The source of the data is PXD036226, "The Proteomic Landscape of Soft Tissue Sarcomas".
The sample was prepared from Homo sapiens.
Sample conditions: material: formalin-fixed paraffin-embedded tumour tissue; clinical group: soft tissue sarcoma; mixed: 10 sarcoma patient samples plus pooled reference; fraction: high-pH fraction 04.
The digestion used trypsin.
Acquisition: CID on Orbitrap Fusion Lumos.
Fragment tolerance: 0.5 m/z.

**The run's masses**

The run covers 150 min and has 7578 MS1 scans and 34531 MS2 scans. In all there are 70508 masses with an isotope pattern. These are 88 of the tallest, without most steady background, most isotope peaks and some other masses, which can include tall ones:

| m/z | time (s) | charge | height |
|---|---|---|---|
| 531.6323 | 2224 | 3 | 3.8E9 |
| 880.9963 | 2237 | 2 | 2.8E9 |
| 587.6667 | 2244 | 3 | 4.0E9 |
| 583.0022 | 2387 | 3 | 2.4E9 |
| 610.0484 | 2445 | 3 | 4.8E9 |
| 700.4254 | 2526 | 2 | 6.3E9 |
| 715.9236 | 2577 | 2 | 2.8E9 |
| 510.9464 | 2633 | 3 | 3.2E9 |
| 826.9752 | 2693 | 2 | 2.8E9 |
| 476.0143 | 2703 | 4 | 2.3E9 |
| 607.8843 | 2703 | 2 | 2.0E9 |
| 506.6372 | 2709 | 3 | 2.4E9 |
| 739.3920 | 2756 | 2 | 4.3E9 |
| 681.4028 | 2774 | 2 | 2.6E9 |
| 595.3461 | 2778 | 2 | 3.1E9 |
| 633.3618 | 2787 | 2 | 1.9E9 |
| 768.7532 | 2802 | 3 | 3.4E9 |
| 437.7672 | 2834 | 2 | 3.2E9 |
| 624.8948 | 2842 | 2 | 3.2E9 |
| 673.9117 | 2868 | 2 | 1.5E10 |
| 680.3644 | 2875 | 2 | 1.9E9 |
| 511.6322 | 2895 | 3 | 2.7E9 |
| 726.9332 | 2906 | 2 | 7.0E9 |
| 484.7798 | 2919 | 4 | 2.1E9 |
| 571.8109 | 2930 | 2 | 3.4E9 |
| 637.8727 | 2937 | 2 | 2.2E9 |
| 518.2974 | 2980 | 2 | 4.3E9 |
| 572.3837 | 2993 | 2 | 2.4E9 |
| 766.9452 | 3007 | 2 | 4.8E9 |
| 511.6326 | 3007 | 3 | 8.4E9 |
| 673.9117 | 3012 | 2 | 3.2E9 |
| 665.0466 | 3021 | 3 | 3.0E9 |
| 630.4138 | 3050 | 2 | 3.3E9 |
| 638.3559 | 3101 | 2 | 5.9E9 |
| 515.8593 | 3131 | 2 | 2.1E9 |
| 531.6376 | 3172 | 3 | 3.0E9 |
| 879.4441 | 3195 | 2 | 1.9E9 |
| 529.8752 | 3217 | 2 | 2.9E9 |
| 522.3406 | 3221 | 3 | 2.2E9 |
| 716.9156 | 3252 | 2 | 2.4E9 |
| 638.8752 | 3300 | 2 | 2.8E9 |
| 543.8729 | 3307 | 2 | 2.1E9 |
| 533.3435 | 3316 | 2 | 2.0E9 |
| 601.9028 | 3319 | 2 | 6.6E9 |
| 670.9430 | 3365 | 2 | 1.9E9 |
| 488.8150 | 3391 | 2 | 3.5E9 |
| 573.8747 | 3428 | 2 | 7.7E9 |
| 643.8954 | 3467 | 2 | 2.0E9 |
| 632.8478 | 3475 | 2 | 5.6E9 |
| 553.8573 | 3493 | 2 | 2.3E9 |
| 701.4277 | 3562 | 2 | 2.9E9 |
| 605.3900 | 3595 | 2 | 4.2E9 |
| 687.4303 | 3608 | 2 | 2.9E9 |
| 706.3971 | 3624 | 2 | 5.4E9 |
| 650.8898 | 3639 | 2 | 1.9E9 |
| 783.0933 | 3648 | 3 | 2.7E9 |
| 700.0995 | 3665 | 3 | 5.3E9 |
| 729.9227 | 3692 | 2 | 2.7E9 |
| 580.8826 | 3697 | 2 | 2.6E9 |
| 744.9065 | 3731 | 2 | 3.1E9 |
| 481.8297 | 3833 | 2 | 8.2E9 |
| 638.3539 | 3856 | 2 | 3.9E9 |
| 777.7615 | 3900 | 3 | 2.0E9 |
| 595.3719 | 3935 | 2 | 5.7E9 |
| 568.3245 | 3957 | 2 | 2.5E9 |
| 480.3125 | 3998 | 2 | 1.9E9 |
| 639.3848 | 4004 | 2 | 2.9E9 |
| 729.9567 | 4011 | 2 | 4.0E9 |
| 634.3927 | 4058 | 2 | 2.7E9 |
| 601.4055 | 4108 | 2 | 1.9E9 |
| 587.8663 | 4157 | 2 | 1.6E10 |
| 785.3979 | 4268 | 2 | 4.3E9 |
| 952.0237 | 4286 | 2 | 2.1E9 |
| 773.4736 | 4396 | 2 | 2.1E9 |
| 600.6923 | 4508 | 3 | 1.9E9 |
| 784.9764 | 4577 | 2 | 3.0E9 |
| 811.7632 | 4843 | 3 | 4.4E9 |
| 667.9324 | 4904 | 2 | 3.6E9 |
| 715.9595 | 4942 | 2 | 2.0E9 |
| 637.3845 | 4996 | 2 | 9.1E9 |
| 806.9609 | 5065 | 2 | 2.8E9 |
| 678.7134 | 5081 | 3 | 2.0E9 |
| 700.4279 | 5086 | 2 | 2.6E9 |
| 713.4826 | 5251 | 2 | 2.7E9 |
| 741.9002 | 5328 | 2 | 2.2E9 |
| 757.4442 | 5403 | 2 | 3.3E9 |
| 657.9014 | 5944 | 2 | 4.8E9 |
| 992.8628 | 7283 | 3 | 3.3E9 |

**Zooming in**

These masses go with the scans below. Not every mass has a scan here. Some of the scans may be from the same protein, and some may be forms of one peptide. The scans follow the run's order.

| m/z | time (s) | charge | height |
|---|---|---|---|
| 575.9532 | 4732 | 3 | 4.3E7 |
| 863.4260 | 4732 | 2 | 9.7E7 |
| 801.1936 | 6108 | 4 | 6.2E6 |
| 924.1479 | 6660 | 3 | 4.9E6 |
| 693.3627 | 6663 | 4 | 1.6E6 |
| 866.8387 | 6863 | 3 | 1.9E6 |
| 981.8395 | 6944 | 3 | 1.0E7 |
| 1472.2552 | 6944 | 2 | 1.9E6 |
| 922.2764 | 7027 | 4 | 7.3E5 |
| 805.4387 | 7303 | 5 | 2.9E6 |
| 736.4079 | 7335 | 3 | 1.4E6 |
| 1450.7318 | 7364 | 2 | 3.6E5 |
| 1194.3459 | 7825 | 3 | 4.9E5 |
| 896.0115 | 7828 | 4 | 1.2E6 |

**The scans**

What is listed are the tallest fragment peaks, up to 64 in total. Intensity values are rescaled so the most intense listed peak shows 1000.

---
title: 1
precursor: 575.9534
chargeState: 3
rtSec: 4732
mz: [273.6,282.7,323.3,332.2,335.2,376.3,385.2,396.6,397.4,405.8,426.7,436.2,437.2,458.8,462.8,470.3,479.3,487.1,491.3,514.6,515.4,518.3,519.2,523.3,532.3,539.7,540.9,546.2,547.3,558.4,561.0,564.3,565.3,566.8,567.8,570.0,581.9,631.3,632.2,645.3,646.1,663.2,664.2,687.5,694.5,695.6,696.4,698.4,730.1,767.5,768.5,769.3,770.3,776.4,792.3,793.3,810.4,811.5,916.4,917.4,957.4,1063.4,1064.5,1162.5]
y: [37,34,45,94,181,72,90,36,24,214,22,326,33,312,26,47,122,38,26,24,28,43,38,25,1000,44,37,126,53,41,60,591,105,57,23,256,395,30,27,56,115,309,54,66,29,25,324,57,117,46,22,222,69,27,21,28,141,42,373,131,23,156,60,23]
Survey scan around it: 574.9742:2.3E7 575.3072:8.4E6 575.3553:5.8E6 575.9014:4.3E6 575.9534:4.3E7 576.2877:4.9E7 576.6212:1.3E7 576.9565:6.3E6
ID: [+229.1629]-MSSYAFFVQTC[+57.0215]R 90%
Protein: High mobility group protein B1 (HMGB1, P09429) (or a close relative)
Explained peaks: 532.3 (b7++), 564.3 (y4+), 581.9 (b8++), 916.4 (b6+), 436.2 (y3+), 696.4 (b10++), 458.8 (b6++), 663.2 (y5+), 570.0 (p-H2O+++), 769.3 (b5+), 405.8 (y6++), 335.2 (y2+), 1063.4 (b7+), 810.4 (y6+), 917.4 (b6+ M+1), 546.2 (y4-H2O+), 479.3 (y7++), 646.1 (b9++), 565.3 (y4+ M+1), 332.2 (y5++), 385.2 (b5++), 770.3 (b5+ M+1), 1064.5 (b7+ M+1), 698.4 (b4+), 645.3 (y5-H2O+), 664.2 (y5+ M+1), 547.3 (y4-H2O+ M+1), 811.5 (y6+ M+1), 282.7 (y4++), 437.2 (y3+ M+1), 776.4 (b11++), 523.3 (b7-H2O++), 957.4 (y7+), 1162.5 (b8+), 792.3 (y6-H2O+)

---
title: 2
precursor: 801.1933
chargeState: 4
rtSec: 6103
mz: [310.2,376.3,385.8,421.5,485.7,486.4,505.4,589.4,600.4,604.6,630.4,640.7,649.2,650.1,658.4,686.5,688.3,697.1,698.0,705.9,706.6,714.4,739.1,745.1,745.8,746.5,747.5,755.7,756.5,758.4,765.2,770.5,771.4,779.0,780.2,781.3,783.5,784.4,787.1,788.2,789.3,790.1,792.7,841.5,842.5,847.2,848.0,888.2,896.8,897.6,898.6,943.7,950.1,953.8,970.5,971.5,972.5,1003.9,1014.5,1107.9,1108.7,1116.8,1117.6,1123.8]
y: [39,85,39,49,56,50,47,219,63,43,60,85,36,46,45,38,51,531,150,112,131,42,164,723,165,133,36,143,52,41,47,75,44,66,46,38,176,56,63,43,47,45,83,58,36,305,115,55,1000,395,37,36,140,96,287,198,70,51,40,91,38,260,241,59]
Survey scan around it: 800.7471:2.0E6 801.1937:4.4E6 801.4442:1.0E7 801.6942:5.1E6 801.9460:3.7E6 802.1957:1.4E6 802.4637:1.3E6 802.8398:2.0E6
ID: [+229.1629]-AGLELGAEPETIVN[+0.9840]SGLISPEGLAIDHIR 70%
Protein: Nidogen-2 (NID2, Q14112), if the peptide is right
Explained peaks: 896.8 (y17++), 745.1 (y21+++), 847.2 (y16++), 970.5 (b8+), 1116.8 (y21++), 971.5 (b8+ M+1), 745.8 (y14++), 705.9 (b12++), 1107.9 (y21-H2O++ or y21-NH3++), 770.5 (b6+), 600.4 (b4+), 841.5 (b7+), 771.4 (b6+ M+1), 842.5 (b7+ M+1)

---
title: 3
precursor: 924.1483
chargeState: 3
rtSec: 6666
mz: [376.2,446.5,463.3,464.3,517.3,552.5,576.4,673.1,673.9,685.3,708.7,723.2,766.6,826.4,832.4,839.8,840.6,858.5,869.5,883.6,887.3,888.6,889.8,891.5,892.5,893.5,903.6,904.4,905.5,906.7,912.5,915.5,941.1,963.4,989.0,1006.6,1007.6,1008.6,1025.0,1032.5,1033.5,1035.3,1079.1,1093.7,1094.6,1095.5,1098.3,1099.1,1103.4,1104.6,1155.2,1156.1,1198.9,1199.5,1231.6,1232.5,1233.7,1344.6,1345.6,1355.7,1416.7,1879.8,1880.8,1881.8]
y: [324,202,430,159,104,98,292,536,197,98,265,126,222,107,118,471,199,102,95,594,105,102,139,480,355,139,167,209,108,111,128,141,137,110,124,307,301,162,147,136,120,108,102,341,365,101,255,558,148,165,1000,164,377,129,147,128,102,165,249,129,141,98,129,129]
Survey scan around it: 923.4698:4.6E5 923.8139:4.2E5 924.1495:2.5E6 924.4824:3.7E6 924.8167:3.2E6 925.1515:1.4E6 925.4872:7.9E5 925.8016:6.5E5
ID: [+229.1629]-EYYFAEAQIADFSDPAFISK[+229.1629] 99%
Protein: Heparin cofactor 2 (SERPIND1, P05546)
Explained peaks: 673.1 (b9++), 891.5 (y6+), 839.8 (b12++), 463.3 (y2+), 1093.7 (y8+), 376.2 (y1+), 1006.6 (y7+), 576.4 (y3+), 708.7 (b10++), 1098.3 (b17++), 446.5 (y6++), 903.6 (b5+), 1344.6 (b9+), 464.3 (y2+ M+1), 1103.4 (b7+), 1231.6 (b8+), 1032.5 (b6+), 1355.7 (y10+), 1880.8 (b14+ M+1), 1232.5 (b8+ M+1), 989.0 (b15++), 832.4 (b4+), 552.5 (b7++), 685.3 (b3+), 1879.8 (b14+)

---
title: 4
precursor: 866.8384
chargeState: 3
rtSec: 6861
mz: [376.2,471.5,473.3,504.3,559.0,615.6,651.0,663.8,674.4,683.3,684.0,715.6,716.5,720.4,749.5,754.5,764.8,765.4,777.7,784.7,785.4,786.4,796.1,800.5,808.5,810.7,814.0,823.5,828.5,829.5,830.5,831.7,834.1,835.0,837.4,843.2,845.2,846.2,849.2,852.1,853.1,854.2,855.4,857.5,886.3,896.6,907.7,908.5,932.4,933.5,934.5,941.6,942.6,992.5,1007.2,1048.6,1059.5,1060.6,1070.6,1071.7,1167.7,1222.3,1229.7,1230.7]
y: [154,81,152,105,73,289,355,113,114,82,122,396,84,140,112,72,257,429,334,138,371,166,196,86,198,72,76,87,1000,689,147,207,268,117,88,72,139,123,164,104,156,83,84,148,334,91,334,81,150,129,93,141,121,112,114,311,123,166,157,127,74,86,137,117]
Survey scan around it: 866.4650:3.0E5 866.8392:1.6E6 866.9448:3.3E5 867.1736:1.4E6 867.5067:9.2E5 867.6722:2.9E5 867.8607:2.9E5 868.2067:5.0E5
ID: [+229.1629]-EIVDPLYGIAEVEIPNIQK[+229.1629] 99%
Protein: Rho GTPase-activating protein 17 (ARHGAP17, Q68EM7)
Explained peaks: 828.5 (y5+), 765.4 (b12++ or b5-H2O+), 715.6 (b11++), 651.0 (b10++), 886.3 (b14++), 1048.6 (b17++), 615.6 (b9++), 1070.6 (y7+), 376.2 (y1+), 941.6 (y6+), 1229.7 (b9+), 1071.7 (y7+ M+1), 1059.5 (b7+), 1230.7 (b9+ M+1), 504.3 (y2+), 852.1 (y13++), 896.6 (b6+), 471.5 (y6++), 559.0 (b8++), 843.2 (y13-H2O++)

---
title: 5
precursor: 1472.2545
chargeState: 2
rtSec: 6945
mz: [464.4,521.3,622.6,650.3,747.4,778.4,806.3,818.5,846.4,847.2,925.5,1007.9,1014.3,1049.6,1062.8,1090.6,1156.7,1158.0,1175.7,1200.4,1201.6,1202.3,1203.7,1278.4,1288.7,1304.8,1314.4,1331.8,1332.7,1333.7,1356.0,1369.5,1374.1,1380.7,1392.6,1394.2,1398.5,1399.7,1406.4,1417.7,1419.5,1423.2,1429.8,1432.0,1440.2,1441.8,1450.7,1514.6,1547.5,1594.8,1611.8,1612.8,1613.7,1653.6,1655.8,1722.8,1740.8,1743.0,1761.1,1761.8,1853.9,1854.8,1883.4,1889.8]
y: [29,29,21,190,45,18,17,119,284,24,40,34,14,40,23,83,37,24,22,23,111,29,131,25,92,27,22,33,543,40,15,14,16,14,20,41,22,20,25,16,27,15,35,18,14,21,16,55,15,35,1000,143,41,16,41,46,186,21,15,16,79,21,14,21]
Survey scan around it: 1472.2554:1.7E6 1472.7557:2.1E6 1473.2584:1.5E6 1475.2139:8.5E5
ID: [+229.1629]-YAGEPVPFIEPPESFEFYAQQLR 99%
Protein: Leucine-rich PPR motif-containing protein, mitochondrial (LRPPRC, P42704)
Explained peaks: 1611.8 (y13+), 1332.7 (b10+), 846.4 (b6+), 650.3 (b4+), 1740.8 (y14+), 1612.8 (y13+ M+1), 1203.7 (b9+), 818.5 (a6+), 1201.6 (y9+), 1288.7 (y10+), 1090.6 (b8+), 1853.9 (y15+), 1514.6 (y12+), 1722.8 (y14-H2O+), 747.4 (b5+), 1655.8 (b13+), 1333.7 (b10+ M+1), 1049.6 (y17++), 1429.8 (b11+), 1594.8 (y13-NH3+), 521.3 (b3+), 464.4 (b2+), 1304.8 (a10+), 1175.7 (a9+), 1854.8 (y15+ M+1), 1743.0 (b14+), 1889.8 (b15+), 778.4 (y6+)

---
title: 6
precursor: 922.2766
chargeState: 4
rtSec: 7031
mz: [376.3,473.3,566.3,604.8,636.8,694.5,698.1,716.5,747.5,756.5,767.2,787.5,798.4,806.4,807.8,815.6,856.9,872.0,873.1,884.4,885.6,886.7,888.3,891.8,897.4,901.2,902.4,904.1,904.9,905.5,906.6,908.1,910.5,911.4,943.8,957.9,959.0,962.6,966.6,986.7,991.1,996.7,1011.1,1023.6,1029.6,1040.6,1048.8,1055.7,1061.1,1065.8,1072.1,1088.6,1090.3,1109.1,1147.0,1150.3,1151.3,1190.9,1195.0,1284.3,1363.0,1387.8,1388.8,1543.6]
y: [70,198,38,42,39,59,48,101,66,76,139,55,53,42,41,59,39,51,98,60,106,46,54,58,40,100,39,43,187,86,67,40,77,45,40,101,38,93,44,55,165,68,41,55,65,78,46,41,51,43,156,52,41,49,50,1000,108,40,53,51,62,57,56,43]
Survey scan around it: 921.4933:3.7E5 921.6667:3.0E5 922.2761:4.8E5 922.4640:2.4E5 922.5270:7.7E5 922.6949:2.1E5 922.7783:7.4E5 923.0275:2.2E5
ID: [+229.1629]-MPGQLPILEGEVFDSVK[+229.1629]PGLSAFVDQPK[+229.1629] 99%
Protein: Nucleoside diphosphate phosphatase ENTPD5 (ENTPD5, O75356)
Explained peaks: 1150.3 (b17++), 473.3 (y2+), 716.5 (y4+), 873.1 (y12++), 962.6 (y6+), 756.5 (b5+), 376.3 (y1+), 1363.0 (b22++), 815.6 (y5+), 694.5 (y11++), 1387.8 (y11+), 1388.8 (y11+ M+1), 1023.6 (y15++), 966.6 (b7+)

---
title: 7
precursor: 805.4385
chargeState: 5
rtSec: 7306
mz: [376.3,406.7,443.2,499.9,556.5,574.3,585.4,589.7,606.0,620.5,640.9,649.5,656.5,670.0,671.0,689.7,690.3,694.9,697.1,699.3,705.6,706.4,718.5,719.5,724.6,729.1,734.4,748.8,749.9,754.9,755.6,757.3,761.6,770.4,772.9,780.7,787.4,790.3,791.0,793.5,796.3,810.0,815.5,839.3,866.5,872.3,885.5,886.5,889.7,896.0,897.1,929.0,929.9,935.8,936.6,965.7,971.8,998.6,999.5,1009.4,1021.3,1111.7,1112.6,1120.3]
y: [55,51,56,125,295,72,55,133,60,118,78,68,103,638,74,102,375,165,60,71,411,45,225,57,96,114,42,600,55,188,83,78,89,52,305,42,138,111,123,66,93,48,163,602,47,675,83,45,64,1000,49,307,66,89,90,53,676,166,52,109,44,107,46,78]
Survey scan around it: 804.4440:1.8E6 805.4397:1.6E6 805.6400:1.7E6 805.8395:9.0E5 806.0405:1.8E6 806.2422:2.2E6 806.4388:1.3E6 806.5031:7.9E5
ID: [+229.1629]-LEIGQDLIQVAVAQYADTVRPEFYFN[+0.9840]THPTK[+229.1629] 45%; [+229.1629]-LEIGQDLIQVAVAQ[+0.9840]YADTVRPEFYFNTHPTK[+229.1629] 20%; [+229.1629]-LEIGQDLIQVAVAQYADTVR[+0.9840]PEFYFNTHPTK[+229.1629] 20%
Protein: Collagen alpha-3(VI) chain (COL6A3, P12111)
Explained peaks for the leading candidate: 896.0 (y21+++), 971.8 (b16++ or y23+++), 872.3 (y20+++), 670.0 (b10++), 839.3 (y19+++), 705.6 (b11++), 929.0 (y22+++), 772.9 (y17+++), 556.5 (b8++ or y3-H2O+), 718.5 (y16+++), 998.6 (b7+), 694.9 (y15+++), 815.5 (y18+++), 499.9 (b7++), 620.5 (b9++), 1009.4 (y24+++), 1111.7 (b8+), 935.8 (b15++), 885.5 (b6+), 574.3 (y3+), 376.3 (y1+), 585.4 (b3+), 999.5 (b7+ M+1), 770.4 (b5+), 406.7 (y5++), 1112.6 (b8+ M+1), 886.5 (b6+ M+1)

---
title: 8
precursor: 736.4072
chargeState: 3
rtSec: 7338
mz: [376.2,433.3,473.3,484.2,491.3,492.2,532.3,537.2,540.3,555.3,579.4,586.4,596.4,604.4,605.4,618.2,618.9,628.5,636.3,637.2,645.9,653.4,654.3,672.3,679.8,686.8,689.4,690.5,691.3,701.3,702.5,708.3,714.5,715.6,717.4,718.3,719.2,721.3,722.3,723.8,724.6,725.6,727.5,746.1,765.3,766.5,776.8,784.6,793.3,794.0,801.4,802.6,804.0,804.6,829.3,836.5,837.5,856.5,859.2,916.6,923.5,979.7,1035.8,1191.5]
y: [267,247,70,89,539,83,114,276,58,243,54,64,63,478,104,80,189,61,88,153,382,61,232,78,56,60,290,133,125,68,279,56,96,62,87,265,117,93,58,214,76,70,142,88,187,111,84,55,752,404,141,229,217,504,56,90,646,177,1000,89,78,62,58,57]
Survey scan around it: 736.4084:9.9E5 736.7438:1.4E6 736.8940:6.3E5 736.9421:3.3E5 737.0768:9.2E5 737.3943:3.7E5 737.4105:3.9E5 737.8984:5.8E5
ID: [+229.1629]-ELETVC[+57.0215]N[+0.9840]DVLSLLDK[+229.1629] 95%
Protein: 14-3-3 protein eta (YWHAH, Q04917)
Explained peaks: 859.2 (b13++), 793.3 (b12-H2O++), 491.3 (y2+), 604.4 (y3+), 645.9 (b9++), 702.5 (b10++ or b4+), 376.2 (y1+), 802.6 (b12++), 804.0 (y12++), 801.4 (b5+), 605.4 (y3+ M+1), 746.1 (b11++), 717.4 (y4+), 492.2 (y2+ M+1), 473.3 (y2-H2O+), 586.4 (y3-H2O+), 596.4 (b8++), 1191.5 (b8+)

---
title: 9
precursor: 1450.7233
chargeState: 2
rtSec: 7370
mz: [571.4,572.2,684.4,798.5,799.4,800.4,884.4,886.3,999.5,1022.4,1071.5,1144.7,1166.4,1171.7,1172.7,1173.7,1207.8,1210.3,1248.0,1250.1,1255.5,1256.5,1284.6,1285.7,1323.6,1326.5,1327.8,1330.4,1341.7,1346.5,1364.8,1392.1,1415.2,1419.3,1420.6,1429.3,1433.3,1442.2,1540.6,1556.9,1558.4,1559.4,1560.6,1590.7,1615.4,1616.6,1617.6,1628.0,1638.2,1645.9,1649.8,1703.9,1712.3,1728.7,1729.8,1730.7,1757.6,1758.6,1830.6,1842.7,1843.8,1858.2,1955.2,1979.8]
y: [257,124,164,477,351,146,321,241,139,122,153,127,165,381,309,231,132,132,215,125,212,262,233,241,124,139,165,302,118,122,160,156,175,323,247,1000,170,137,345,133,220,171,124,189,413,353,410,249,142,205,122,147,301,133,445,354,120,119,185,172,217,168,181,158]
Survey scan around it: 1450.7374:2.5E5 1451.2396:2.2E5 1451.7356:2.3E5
ID: [+229.1629]-VIEIN[+0.9840]PYLLGTMAGGAADC[+57.0215]SFWER 30%
Protein: Proteasome subunit beta type-5 (PSMB5, P28074), if the peptide is right
Explained peaks: 1615.4 (y15+), 1616.6 (y15+ M+1), 884.4 (y6+), 571.4 (b3+), 1285.7 (b9+), 1558.4 (y14+), 1255.5 (y11+), 1645.9 (b13+), 1559.4 (y14+ M+1), 684.4 (b4+), 999.5 (y7+), 1326.5 (y12+), 1728.7 (y16+), 1556.9 (b12-H2O+), 1144.7 (a8+)

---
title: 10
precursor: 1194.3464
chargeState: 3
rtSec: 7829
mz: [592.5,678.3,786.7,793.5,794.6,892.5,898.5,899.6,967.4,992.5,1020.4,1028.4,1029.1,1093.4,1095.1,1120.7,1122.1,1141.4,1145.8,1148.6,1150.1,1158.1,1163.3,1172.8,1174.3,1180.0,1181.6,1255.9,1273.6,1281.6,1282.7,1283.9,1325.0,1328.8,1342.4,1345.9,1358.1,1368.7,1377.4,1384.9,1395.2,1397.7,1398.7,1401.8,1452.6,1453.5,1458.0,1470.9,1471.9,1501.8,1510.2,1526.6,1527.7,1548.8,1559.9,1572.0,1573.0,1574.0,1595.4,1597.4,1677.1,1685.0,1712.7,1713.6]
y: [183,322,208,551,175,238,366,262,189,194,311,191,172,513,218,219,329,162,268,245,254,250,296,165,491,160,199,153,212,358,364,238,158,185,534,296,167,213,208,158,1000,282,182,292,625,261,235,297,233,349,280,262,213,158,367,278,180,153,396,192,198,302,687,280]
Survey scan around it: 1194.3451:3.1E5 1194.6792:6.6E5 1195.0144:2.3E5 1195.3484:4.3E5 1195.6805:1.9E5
ID: [+229.1629]-YAVDDVQYVDEIASVLTSQK[+229.1629]PSVLLTLR 99%
Protein: Xaa-Pro dipeptidase (PEPD, P12955)
Explained peaks: 1395.2 (y23++), 1452.6 (y24++), 793.5 (b5+), 1342.4 (b20++), 1595.4 (y27++), 898.5 (y8+), 1282.7 (b9+), 1281.6 (y21++), 678.3 (b4+), 1020.4 (b7+), 1685.0 (y13+), 1470.9 (y11+), 1397.7 (b10+), 1510.2 (y25++), 1572.0 (y12+), 1526.6 (b11+), 1150.1 (y19++), 1283.9 (b9+ M+1), 892.5 (b6+), 1471.9 (y11+ M+1), 1527.7 (b11+ M+1), 786.7 (y12++), 992.5 (a7+), 1028.4 (y17++), 1398.7 (b10+ M+1), 1573.0 (y12+ M+1), 794.6 (b5+ M+1), 1255.9 (y9+)

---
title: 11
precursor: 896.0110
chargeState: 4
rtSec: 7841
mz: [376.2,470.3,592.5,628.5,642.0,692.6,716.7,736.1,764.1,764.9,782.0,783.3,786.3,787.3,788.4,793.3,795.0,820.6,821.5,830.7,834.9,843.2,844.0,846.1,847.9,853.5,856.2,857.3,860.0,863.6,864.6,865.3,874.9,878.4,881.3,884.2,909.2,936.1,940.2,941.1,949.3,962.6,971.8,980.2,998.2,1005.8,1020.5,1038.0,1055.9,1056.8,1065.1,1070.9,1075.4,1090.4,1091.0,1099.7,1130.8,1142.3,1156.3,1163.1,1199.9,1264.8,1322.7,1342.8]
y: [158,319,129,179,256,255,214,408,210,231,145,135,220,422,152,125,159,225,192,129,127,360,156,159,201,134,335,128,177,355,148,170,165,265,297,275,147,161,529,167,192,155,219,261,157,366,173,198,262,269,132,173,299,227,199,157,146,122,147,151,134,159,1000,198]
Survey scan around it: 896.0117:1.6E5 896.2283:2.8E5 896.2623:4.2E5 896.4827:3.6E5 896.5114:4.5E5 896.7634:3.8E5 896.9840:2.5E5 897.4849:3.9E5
ID: [+229.1629]-YAVDDVQYVDEIASVLTSQK[+229.1629]PSVLLTLR 90%
Protein: Xaa-Pro dipeptidase (PEPD, P12955)
Explained peaks: 940.2 (b15-H2O++), 736.1 (y11++), 1005.8 (b16++), 843.2 (y13++), 856.2 (b13++), 692.6 (y10++), 971.8 (y16++), 949.3 (b15++), 628.5 (y9++), 1020.5 (b7+), 936.1 (y15++), 1099.7 (b18++), 1199.9 (y20++), 793.3 (b5+)

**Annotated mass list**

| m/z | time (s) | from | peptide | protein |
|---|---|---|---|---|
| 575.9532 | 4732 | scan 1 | [+229.1629]-MSSYAFFVQTC[+57.0215]R | HMGB1 (or a close relative) |
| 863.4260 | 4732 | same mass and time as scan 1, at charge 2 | [+229.1629]-MSSYAFFVQTC[+57.0215]R | HMGB1 (or a close relative) |
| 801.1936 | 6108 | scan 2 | [+229.1629]-AGLELGAEPETIVN[+0.9840]SGLISPEGLAIDHIR (uncertain) | NID2, if the peptide is right |
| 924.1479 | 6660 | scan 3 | [+229.1629]-EYYFAEAQIADFSDPAFISK[+229.1629] | SERPIND1 |
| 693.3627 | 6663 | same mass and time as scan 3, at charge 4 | [+229.1629]-EYYFAEAQIADFSDPAFISK[+229.1629] | SERPIND1 |
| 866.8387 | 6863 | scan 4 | [+229.1629]-EIVDPLYGIAEVEIPNIQK[+229.1629] | ARHGAP17 |
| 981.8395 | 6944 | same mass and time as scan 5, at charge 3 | [+229.1629]-YAGEPVPFIEPPESFEFYAQQLR | LRPPRC |
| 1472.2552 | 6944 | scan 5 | [+229.1629]-YAGEPVPFIEPPESFEFYAQQLR | LRPPRC |
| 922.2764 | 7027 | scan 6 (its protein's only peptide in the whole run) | [+229.1629]-MPGQLPILEGEVFDSVK[+229.1629]PGLSAFVDQPK[+229.1629] | ENTPD5 (rests on one peptide) |
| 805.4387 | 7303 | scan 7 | [+229.1629]-LEIGQDLIQVAVAQYADTVRPEFYFN[+0.9840]THPTK[+229.1629] (site uncertain) | COL6A3 |
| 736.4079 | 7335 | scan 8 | [+229.1629]-ELETVC[+57.0215]N[+0.9840]DVLSLLDK[+229.1629] | YWHAH |
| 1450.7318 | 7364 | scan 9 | [+229.1629]-VIEIN[+0.9840]PYLLGTMAGGAADC[+57.0215]SFWER (only a guess) | PSMB5, if the peptide is right |
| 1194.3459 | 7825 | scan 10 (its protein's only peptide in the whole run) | [+229.1629]-YAVDDVQYVDEIASVLTSQK[+229.1629]PSVLLTLR | PEPD (rests on one peptide) |
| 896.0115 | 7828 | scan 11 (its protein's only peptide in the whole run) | [+229.1629]-YAVDDVQYVDEIASVLTSQK[+229.1629]PSVLLTLR | PEPD (rests on one peptide) |